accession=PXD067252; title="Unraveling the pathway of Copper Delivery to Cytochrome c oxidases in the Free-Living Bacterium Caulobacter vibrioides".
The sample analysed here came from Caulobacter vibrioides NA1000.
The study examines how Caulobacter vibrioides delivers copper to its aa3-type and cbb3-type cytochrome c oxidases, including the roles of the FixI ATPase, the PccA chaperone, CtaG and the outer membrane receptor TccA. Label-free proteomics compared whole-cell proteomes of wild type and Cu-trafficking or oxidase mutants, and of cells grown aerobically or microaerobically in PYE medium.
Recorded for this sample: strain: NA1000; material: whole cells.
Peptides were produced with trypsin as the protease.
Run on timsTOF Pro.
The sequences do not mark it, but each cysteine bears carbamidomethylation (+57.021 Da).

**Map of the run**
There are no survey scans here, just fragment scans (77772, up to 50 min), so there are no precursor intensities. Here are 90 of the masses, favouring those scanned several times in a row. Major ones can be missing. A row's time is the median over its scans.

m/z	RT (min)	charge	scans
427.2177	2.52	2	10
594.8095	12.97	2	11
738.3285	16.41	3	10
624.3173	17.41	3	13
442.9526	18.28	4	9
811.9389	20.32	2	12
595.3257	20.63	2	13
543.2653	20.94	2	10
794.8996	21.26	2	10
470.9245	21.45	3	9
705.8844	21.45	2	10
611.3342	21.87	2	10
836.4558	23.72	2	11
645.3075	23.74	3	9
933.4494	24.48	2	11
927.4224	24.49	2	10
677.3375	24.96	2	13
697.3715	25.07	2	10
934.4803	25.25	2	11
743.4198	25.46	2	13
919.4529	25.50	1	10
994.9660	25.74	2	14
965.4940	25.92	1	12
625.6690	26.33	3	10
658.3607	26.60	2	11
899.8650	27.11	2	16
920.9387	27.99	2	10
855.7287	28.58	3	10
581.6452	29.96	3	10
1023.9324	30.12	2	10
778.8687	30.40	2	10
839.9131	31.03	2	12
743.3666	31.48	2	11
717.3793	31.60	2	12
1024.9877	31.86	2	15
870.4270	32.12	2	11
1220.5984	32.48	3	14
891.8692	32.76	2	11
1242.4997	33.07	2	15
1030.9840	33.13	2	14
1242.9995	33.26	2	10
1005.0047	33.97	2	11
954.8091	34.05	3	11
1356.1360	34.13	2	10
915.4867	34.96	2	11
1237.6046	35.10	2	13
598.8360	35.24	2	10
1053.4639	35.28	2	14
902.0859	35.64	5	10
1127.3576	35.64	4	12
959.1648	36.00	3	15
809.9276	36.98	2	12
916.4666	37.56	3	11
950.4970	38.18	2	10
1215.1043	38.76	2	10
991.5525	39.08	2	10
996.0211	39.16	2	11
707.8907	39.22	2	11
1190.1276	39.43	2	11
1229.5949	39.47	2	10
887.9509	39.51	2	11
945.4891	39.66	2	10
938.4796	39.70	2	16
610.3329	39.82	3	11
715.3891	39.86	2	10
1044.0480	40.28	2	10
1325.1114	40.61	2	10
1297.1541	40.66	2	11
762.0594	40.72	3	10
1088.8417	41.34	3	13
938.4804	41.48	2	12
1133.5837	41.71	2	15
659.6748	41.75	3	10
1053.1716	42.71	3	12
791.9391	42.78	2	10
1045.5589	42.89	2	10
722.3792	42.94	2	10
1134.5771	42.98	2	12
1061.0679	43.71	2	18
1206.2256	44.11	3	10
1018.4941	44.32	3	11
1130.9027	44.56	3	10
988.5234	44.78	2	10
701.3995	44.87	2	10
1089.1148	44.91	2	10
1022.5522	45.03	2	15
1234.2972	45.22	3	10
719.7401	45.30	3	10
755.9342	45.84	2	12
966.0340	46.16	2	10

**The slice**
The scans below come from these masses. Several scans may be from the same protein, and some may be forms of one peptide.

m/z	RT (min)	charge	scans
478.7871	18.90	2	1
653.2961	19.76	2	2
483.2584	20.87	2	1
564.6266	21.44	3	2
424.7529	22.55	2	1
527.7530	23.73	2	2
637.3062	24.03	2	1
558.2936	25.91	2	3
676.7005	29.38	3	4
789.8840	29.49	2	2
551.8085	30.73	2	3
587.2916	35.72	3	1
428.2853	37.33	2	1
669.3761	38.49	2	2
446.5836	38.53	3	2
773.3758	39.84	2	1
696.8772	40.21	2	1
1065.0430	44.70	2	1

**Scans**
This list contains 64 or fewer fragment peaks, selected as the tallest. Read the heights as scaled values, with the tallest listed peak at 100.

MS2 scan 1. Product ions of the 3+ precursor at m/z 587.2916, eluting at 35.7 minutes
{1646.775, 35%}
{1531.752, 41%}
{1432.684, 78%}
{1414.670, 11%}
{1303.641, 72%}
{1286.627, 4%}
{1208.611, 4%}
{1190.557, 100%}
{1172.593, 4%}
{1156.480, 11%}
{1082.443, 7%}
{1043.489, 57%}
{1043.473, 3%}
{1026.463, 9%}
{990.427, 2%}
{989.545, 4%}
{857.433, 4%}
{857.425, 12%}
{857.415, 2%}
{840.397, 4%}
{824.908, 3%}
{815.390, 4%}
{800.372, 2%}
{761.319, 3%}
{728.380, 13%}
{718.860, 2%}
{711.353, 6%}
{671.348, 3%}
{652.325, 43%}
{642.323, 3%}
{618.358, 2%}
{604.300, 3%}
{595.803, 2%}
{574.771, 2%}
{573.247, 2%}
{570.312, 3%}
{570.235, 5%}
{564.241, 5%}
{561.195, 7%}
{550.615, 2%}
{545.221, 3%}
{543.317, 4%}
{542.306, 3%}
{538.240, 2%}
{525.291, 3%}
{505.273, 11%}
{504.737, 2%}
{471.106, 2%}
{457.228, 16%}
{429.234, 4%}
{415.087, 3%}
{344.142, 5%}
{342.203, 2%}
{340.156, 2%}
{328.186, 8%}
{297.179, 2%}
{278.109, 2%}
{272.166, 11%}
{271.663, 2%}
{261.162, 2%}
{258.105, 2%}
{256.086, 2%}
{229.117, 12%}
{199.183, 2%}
Peak assignments: 1190.557 y(11); 1432.684 y(13); 1303.641 y(12); 1043.489 y(10); 652.325 y(12)++; 1531.752 y(14); 1646.775 y(15); 457.228 b(4); 728.380 y(7); 229.117 b(2); 857.425 y(8); 1414.670 y(13)-H2O; 272.166 y(2); 1026.463 y(10)-NH3; 328.186 b(3); 711.353 y(7)-NH3; 344.142 internal DVE; 840.397 y(8)-NH3; 1286.627 y(12)-NH3; 815.390 y(15)-NH3++; 429.234 a(4); 570.312 b(5); 671.348 y(6); 525.291 y(5)-NH3; 261.162 internal LF; 271.663 y(5)++; 342.203 internal VEL
Putative peptide: LDVELFGEEGEGGRPR 99%

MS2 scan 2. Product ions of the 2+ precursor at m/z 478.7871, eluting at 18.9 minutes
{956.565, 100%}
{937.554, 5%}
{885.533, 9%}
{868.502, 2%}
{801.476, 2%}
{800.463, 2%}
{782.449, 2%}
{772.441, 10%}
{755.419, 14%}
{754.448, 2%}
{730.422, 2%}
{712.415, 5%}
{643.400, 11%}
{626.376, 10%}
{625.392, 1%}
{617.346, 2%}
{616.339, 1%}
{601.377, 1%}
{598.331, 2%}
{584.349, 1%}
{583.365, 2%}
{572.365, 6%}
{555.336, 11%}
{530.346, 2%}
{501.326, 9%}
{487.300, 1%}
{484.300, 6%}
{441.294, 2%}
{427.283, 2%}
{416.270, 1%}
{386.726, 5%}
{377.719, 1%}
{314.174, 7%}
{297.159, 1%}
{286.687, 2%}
Peak assignments: 956.565 p; 755.419 y(7)-NH3; 643.400 y(6); 555.336 y(5)-NH3; 772.441 y(7); 626.376 y(6)-NH3; 885.533 y(8); 501.326 y(4); 314.174 b(3); 572.365 y(5); 484.300 y(4)-NH3; 386.726 y(7)++; 868.502 y(8)-NH3; 427.283 y(3)-NH3; 782.449 b(8); 286.687 y(5)++; 377.719 y(7)-H2O++
Putative peptide: ALEAAGLRR 99%

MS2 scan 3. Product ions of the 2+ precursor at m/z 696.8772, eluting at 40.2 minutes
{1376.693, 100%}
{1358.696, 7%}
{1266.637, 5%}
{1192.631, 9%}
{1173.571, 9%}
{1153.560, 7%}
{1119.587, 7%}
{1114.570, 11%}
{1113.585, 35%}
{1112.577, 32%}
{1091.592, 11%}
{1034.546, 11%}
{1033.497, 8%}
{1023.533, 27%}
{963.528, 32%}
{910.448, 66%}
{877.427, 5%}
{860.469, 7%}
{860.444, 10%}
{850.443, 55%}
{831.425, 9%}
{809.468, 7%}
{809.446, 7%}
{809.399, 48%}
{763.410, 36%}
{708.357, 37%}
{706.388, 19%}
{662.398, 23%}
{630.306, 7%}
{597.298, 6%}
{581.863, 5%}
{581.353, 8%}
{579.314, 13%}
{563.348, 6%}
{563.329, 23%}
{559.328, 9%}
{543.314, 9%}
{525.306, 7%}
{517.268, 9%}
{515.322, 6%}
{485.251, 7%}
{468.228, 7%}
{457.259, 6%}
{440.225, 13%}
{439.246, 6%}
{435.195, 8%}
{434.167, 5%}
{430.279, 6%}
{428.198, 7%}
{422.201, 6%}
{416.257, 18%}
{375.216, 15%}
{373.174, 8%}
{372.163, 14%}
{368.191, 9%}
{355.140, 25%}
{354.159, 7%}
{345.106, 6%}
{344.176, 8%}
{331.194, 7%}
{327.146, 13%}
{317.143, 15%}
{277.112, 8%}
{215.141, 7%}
Peak assignments: 850.443 y(8); 763.410 y(7); 963.528 y(9); 706.388 y(6); 1091.592 y(11); 1192.631 y(12); 543.314 b(6); 559.328 y(5); 525.306 b(6)-H2O; 515.322 a(6); 430.279 y(4)
Putative peptide: LSTGALSGFEALAR 99%
Looks chimeric with: QGWLTTEGFLDK (2+), giving 485.251 b(4); 579.314 y(5); 708.357 y(6); 910.448 y(8); 1023.533 y(9); 1266.637 y(11)

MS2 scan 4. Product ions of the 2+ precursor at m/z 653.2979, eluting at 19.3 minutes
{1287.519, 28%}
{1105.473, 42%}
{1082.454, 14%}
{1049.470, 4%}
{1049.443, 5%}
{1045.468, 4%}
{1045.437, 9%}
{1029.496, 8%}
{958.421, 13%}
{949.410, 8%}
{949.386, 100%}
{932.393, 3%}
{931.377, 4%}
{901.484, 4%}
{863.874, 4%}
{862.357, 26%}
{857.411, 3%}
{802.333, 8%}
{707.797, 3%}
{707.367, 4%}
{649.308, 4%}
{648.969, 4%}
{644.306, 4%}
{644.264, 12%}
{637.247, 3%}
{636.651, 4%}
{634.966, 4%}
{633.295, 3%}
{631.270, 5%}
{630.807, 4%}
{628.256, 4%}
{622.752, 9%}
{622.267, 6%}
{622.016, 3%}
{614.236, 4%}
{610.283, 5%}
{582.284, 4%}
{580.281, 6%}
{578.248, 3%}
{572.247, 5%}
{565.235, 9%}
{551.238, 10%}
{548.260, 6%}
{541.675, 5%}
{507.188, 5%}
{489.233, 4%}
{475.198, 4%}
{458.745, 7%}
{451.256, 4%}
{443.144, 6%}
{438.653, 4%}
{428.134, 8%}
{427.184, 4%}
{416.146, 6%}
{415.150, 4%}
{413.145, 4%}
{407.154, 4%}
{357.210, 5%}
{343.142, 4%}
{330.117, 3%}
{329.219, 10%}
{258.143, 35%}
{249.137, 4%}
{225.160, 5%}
Peak assignments: 949.386 y(9); 1105.473 y(11); 258.143 b(3); 862.357 y(8); 329.219 a(4); 1029.496 b(11); 357.210 b(4); 931.377 y(9)-H2O; 475.198 y(9)++; 644.306 p-H2O++
Putative peptide: SLGVSGARGDEEE 90%

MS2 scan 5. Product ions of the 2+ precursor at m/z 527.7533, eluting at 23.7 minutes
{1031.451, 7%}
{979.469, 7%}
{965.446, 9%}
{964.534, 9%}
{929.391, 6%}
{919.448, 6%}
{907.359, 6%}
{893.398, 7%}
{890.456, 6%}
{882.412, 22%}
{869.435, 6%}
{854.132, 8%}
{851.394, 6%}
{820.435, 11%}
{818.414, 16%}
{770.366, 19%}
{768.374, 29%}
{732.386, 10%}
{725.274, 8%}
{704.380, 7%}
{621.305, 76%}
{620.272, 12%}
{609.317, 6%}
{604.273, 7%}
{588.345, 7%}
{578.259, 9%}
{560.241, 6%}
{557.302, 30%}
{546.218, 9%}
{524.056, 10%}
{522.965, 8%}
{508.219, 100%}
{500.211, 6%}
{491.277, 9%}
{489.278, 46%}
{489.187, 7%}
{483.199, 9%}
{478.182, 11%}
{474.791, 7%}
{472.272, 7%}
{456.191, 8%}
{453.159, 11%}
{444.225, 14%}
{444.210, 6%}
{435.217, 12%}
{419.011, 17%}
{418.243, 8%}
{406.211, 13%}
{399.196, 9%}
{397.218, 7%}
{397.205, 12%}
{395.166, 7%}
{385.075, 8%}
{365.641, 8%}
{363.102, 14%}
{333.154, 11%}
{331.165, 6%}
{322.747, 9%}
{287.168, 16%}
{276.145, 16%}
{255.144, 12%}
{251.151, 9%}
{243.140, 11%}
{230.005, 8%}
Peak assignments: 508.219 y(4); 621.305 y(5); 557.302 y(5)-CH4SO; 768.374 y(6); 882.412 y(7); 818.414 y(7)-CH4SO; 333.154 internal ANF; 604.273 y(5)-NH3
Putative peptide: TANFIGM[+15.9949]ER 99%

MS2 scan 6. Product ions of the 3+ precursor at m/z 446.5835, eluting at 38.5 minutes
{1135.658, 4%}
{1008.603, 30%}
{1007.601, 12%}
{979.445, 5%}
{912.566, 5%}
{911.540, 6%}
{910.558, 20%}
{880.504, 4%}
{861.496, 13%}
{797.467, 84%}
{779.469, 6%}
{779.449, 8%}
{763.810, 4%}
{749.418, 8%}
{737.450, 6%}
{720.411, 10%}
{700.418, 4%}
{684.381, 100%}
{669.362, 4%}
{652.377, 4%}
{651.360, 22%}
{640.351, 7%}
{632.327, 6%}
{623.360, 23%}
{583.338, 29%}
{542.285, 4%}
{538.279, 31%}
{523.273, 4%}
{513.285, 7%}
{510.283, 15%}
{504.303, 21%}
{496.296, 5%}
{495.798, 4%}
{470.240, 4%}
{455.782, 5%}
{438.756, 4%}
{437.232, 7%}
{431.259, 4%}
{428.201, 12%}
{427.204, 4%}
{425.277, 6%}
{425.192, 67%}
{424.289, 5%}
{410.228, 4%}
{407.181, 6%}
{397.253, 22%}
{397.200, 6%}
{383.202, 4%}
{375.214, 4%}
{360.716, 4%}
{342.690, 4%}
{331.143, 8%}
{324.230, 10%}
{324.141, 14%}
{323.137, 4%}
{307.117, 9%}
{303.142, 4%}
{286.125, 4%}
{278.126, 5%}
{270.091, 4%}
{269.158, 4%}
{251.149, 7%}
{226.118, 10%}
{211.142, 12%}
Peak assignments: 684.381 y(5); 797.467 y(6); 425.192 internal TWH; 538.279 internal ITWH; 583.338 y(4); 397.253 y(3); 504.303 y(8)++; 910.558 y(7); 428.201 b(5); 211.142 internal PL; 1007.601 y(8); 226.118 internal GAP; 324.230 internal PLI; 331.143 b(4); 779.449 y(6)-H2O; 437.232 internal WHI; 251.149 internal HI; 425.277 internal PLIT; 407.181 internal TWH-H2O; 455.782 y(7)++; 496.296 y(8)-NH3++ isotope; 495.798 y(8)-NH3++; 342.690 y(5)++; 523.273 b(6)-H2O; 1135.658 y(10)
Putative peptide: AMGAPLITWHIK 99%

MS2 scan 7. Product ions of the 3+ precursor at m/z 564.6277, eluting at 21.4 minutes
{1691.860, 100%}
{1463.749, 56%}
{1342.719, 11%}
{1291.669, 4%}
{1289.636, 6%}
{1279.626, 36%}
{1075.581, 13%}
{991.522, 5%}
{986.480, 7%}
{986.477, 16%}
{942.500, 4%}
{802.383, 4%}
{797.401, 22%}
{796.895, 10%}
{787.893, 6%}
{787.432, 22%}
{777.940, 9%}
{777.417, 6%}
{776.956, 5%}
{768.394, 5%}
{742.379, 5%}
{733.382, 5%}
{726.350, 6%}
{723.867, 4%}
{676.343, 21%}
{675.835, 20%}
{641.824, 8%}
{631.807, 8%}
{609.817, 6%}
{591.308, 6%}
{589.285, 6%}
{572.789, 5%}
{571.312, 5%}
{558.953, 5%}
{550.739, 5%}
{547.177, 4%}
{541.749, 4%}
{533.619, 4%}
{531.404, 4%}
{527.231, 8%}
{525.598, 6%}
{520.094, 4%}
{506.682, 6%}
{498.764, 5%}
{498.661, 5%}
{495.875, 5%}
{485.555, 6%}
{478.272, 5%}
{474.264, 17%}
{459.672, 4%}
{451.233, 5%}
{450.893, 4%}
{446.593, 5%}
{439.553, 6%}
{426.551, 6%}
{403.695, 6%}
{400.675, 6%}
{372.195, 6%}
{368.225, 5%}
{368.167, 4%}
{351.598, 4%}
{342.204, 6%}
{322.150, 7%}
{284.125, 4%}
Peak assignments: 1691.860 p; 1463.749 y(12); 1279.626 y(10); 676.343 y(11)++ isotope; 675.835 y(11)++; 474.264 y(4); 986.477 y(8); 796.895 y(13)++; 631.807 y(10)-NH3++; 342.204 b(3); 787.893 y(13)-H2O++; 1289.636 b(11); 726.350 y(6); 589.285 y(5); 558.953 p-NH3+++; 723.867 y(12)-NH3++; 450.893 y(11)+++
Putative peptide: VELAHRPYHDALDR 99%

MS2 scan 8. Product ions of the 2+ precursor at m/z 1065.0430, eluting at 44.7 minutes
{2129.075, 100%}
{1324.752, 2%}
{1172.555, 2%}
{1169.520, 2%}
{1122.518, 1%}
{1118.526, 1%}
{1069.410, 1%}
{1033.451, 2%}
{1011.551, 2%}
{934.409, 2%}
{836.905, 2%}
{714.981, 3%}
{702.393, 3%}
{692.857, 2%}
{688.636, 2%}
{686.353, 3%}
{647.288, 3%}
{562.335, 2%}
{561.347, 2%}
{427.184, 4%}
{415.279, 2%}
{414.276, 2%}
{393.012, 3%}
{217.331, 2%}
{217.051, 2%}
Peak assignments: 561.347 y(5); 414.276 y(4); 934.409 b(8); 1118.526 b(10)
Putative peptide: FPEAETMQAIVDVHFPGIK 60%; alternatively something else 40%

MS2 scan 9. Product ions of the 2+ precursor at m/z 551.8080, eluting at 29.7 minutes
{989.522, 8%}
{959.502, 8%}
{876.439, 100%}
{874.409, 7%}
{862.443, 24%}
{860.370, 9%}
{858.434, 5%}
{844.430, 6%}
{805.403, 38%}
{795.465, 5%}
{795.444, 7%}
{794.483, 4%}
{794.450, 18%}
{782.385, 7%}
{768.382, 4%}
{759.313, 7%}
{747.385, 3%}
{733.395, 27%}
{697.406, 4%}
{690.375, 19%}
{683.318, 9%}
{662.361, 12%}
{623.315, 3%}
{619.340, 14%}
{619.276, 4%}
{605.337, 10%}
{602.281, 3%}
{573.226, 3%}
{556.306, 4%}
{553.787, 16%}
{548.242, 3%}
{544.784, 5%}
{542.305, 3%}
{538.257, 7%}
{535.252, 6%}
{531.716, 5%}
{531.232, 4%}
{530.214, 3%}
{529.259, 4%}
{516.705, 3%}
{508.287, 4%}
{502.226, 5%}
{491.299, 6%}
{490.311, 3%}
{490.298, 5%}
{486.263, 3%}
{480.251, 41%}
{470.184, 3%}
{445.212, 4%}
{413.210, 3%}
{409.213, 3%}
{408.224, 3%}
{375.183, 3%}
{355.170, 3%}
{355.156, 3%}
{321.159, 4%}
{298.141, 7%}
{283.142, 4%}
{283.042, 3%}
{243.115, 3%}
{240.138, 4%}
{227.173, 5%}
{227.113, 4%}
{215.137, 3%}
Peak assignments: 876.439 y(8); 805.403 y(7); 690.375 y(6); 619.340 y(5); 989.522 y(9); 490.298 y(4); 858.434 y(8)-H2O; 227.173 b(2); 486.263 y(9)-H2O++
Putative peptide: LIADAETLTR 99%

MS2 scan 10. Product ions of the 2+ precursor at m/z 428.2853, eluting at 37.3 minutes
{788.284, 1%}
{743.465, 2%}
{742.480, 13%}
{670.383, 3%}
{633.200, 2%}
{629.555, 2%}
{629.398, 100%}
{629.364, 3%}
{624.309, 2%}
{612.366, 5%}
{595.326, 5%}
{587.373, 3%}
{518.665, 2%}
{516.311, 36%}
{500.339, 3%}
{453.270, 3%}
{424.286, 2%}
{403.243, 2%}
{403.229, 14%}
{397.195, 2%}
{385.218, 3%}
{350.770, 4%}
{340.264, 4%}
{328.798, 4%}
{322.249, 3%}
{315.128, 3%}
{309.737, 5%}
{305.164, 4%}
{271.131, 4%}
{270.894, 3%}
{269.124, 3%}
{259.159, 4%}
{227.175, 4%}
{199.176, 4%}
Peak assignments: 629.398 y(5); 516.311 y(4); 403.229 y(3); 742.480 y(6); 612.366 y(5)-NH3; 227.175 b(2); 322.249 b(3)-H2O; 385.218 y(3)-H2O
Putative peptide: LLLIVER 99%

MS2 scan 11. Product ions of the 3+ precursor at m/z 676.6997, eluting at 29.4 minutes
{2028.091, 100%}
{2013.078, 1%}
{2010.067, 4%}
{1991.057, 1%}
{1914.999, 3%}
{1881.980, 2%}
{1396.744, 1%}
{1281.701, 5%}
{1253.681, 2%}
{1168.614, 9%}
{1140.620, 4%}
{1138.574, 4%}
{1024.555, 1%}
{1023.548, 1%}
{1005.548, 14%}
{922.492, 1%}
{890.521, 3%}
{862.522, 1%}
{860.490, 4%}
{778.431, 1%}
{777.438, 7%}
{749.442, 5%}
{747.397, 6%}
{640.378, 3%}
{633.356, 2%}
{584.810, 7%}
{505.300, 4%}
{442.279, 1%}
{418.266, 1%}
Peak assignments: 2028.091 p; 1005.548 b(9); 1168.614 b(10); 584.810 b(10)++; 777.438 b(7); 747.397 y(7); 749.442 a(7); 1281.701 b(11); 1140.620 a(10); 1138.574 y(10); 860.490 y(8); 505.300 y(5); 890.521 b(8); 1914.999 y(17); 640.378 b(6); 633.356 y(6); 1881.980 b(17); 862.522 a(8); 922.492 y(16)++; 1024.555 y(9) isotope; 1023.548 y(9); 418.266 y(4); 442.279 b(4)
Putative peptide: LATRPTHLDYLNQSTGLK 99%

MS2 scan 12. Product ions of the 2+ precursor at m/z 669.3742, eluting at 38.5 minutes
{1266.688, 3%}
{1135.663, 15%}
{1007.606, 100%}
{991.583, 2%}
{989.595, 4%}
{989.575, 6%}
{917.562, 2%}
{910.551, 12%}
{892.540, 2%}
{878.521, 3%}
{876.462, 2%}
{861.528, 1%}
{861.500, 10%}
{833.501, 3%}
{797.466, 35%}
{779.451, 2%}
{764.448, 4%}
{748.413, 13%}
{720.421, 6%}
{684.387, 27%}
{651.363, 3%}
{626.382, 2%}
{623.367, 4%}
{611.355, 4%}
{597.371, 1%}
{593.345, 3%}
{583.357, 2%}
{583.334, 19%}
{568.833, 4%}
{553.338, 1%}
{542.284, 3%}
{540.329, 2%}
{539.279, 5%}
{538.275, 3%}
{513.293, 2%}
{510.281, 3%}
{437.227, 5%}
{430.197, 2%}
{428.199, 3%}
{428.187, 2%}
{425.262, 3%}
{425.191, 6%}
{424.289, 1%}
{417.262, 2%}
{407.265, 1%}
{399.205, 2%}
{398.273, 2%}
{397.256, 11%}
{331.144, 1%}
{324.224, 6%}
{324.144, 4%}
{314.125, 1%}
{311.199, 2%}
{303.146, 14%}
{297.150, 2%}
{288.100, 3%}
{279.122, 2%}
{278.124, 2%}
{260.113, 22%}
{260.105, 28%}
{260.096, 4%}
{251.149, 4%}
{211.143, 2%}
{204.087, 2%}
The same neutral mass as scan 6, in a different charge state and at about the same time. Recurring here: that scan's b(5), y(3), y(4), y(5), y(6), y(7), y(8) and y(10).
Peak assignments: 1007.606 y(8); 797.466 y(6); 260.105 b(3); 684.387 y(5); 583.334 y(4); 1135.663 y(10); 303.146 a(4); 748.413 internal PLITWH; 910.551 y(7); 397.256 y(3); 425.191 internal TWH; 437.227 internal WHI; 251.149 internal HI; 324.144 internal WH; 611.355 internal PLITW; 989.595 y(8)-H2O; 1266.688 y(11); 428.199 b(5); 538.275 internal ITWH; 211.143 internal PL; 779.451 y(6)-H2O; 892.540 y(7)-H2O; 331.144 b(4)
Putative peptide: AMGAPLITWHIK 99%

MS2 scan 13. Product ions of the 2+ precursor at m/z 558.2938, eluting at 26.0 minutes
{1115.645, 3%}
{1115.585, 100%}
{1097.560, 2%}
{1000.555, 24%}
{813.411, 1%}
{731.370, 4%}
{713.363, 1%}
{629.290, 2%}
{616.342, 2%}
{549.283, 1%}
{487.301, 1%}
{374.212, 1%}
Peak assignments: 1115.585 p; 1000.555 y(9); 731.370 y(7); 629.290 b(5); 616.342 y(6); 487.301 y(5); 713.363 y(7)-H2O; 813.411 b(7); 374.212 y(4)
Putative peptide: DLRDEIAAGR 99%

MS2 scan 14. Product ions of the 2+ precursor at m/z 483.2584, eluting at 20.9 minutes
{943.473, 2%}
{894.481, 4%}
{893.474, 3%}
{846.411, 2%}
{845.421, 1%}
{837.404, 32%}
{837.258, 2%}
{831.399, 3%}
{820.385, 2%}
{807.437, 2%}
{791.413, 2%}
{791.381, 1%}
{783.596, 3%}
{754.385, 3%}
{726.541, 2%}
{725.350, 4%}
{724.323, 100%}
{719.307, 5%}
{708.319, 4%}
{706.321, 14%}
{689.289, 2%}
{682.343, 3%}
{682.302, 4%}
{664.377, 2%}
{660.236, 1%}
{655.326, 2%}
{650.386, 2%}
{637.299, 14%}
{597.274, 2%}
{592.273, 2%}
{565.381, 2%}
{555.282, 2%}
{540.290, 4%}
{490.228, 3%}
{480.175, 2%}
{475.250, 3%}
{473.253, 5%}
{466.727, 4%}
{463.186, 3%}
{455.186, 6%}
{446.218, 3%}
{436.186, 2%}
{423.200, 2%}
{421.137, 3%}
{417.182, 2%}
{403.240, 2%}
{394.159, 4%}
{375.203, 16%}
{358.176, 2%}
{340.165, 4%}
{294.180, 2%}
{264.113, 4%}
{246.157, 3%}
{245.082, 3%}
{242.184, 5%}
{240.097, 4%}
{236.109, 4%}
Peak assignments: 724.323 y(6); 837.404 y(7); 375.203 y(3); 637.299 y(5); 706.321 y(6)-H2O; 242.184 b(2); 490.228 y(4); 246.157 y(2); 463.186 internal FDEA; 820.385 y(7)-NH3; 358.176 y(3)-NH3; 791.381 b(7)
Putative peptide: KLSFDEAR 99%

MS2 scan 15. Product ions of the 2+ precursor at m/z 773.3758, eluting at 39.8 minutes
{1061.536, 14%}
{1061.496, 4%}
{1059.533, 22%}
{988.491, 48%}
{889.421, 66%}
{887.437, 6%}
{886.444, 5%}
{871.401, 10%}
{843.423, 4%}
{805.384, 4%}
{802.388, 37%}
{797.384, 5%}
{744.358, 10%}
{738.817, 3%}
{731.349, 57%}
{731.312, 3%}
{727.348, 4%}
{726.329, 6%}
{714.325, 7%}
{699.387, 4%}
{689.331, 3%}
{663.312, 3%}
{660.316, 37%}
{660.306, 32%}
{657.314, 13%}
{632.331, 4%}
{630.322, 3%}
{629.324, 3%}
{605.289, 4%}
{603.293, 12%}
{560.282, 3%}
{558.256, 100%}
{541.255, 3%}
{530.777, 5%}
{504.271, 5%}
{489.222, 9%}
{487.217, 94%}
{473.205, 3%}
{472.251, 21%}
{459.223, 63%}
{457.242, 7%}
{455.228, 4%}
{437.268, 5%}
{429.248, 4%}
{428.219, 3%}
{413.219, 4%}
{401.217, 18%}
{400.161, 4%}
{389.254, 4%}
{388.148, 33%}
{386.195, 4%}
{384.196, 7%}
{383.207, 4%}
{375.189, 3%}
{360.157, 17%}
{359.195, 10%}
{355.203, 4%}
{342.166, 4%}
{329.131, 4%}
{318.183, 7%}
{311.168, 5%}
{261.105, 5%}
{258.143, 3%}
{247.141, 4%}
Peak assignments: 558.256 b(5); 487.217 b(4); 889.421 y(9); 459.223 a(4); 731.349 y(7); 988.491 y(10); 660.316 y(6); 802.388 y(8); 388.148 b(3); 1059.533 y(11); 472.251 y(4); 401.217 y(3); 360.157 a(3); 657.314 b(6); 603.293 y(5); 871.401 y(9)-H2O; 744.358 b(7); 714.325 y(7)-NH3; 318.183 internal FVA; 797.384 b(8)-H2O; 886.444 b(9); 383.207 y(3)-H2O; 455.228 y(4)-NH3; 258.143 internal AVS
Putative peptide: [-17.0265]-QEFVAVSAAGMAPER 99%

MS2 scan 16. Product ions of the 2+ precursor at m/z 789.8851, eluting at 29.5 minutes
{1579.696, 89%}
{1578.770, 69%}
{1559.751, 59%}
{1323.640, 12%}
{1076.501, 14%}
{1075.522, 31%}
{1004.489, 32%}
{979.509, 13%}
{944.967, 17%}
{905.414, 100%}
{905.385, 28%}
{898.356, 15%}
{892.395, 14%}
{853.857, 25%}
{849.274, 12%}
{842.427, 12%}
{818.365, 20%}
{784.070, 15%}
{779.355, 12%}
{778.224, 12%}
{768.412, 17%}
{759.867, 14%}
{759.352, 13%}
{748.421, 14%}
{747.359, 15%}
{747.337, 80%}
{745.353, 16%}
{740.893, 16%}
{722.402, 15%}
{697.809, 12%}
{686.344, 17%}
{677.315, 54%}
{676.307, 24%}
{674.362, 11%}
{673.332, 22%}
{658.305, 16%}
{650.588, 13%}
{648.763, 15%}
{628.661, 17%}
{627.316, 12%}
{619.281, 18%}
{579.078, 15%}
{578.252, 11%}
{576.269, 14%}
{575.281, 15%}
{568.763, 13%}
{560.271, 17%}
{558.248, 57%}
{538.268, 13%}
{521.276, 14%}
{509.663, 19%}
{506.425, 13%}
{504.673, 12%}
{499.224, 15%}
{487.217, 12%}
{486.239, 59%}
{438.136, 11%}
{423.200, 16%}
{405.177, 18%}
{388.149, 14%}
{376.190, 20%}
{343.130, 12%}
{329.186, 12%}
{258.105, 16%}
Peak assignments: 905.414 y(9); 747.337 y(7); 486.239 b(4)-H2O; 558.248 b(5)-NH3; 1004.489 y(10); 1075.522 y(11); 676.307 y(6); 405.177 b(3); 619.281 y(5); 258.105 b(2); 658.305 y(6)-H2O; 575.281 b(5); 388.149 b(3)-NH3; 538.268 y(11)++; 487.217 b(4)-NH3; 674.362 b(6)
Putative peptide: QEFVAVSAAGM[+15.9949]APER 99%

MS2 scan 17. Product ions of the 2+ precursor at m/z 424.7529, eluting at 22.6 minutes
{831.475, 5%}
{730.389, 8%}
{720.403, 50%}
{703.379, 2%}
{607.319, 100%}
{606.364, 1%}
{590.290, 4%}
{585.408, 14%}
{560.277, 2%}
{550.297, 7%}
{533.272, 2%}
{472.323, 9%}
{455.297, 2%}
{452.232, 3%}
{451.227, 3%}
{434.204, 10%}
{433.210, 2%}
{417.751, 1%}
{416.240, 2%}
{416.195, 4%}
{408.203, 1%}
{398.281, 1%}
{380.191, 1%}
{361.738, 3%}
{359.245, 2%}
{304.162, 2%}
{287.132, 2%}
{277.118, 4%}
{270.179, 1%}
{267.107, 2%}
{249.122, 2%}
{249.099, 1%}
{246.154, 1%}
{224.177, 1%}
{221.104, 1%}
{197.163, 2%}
Peak assignments: 607.319 y(5); 720.403 y(6); 434.204 y(3)-NH3; 550.297 y(4); 277.118 internal FE; 590.290 y(5)-NH3; 451.227 y(3); 433.210 internal GVFE; 416.240 p-NH3++; 533.272 y(4)-NH3; 287.132 y(2)-NH3; 304.162 y(2); 249.122 internal FE-CO; 703.379 y(6)-NH3; 270.179 internal IGV; 224.177 b(2)-H2O; 398.281 b(4)
Putative peptide: KIGVFER 99%

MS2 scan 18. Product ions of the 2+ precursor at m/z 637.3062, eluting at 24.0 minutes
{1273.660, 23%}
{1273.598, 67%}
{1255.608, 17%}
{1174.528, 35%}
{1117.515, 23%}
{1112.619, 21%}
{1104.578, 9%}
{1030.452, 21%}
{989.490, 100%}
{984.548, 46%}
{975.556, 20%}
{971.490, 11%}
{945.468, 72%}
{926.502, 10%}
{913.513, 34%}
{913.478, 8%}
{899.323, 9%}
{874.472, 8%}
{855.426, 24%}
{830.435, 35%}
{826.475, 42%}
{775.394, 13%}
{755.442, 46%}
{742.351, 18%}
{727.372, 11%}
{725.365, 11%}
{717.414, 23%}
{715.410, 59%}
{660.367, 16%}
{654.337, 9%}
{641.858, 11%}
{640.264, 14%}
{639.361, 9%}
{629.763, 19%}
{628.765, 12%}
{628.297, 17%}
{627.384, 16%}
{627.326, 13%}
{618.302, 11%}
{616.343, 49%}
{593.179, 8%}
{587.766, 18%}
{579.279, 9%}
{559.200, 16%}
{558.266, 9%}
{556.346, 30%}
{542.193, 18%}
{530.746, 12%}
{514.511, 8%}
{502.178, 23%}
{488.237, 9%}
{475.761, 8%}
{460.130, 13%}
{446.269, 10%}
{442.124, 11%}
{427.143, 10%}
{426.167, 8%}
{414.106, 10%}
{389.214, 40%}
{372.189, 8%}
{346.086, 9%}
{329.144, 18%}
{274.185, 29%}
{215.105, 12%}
Peak assignments: 945.468 y(8); 1273.598 p; 715.410 y(6); 616.343 y(5); 389.214 y(3); 830.435 y(7); 1174.528 y(11); 274.185 y(2); 1117.515 y(10); 587.766 y(11)++; 329.144 b(4); 628.297 p-H2O++; 559.200 b(6); 640.264 b(7)-H2O; 530.746 y(9)++; 427.143 b(5)-NH3; 346.086 internal DN[+0.9840]D; 426.167 b(5)-H2O; 372.189 y(3)-NH3
Putative peptide: VGGDN[+0.9840]DVQVDVR 99%

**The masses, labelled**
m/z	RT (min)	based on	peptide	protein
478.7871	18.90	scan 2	ALEAAGLRR	ntrX
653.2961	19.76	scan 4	SLGVSGARGDEEE	ntrX
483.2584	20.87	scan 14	KLSFDEAR	N-formylglutamate deformylase (A0A0H3C4L3)
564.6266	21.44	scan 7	VELAHRPYHDALDR	N-formylglutamate deformylase (A0A0H3C4L3)
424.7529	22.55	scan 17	KIGVFER	ntrX
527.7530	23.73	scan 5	TANFIGM[+15.9949]ER	ntrX
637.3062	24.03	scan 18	VGGDN[+0.9840]DVQVDVR	ntrX
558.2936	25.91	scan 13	DLRDEIAAGR	ntrX
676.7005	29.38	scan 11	LATRPTHLDYLNQSTGLK	YciI-like protein (A0A0H3C3P4)
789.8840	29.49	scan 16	QEFVAVSAAGM[+15.9949]APER	ntrX
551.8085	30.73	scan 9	LIADAETLTR	N-formylglutamate deformylase (A0A0H3C4L3)
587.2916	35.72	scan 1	LDVELFGEEGEGGRPR	ntrX
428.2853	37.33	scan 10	LLLIVER	ntrX
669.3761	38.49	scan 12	AMGAPLITWHIK	ATP-dependent protease subunit (A0A0H3C7K1)
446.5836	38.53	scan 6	AMGAPLITWHIK	ATP-dependent protease subunit (A0A0H3C7K1)
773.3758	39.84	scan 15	[-17.0265]-QEFVAVSAAGMAPER	ntrX
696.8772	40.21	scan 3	LSTGALSGFEALAR	pdeA
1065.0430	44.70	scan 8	FPEAETMQAIVDVHFPGIK (uncertain)	ATP-dependent protease subunit (A0A0H3C7K1), if the peptide is right

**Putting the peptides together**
- Scans 1, 2, 4, 5, 10, 13, 15, 16, 17 and 18: 9 peptides of Nitrogen assimilation regulatory protein ntrX (ntrX, A0A0H3C963). These scans cover residues 112-127, 192-229, 263-274, 282-291, 433-441 and 450-462 of its 462 residues.
- Scans 7, 9 and 14: 3 peptides of N-formylglutamate deformylase (CCNA_00780, A0A0H3C4L3). These scans cover residues 149-156, 159-172 and 288-297 of its 308 residues.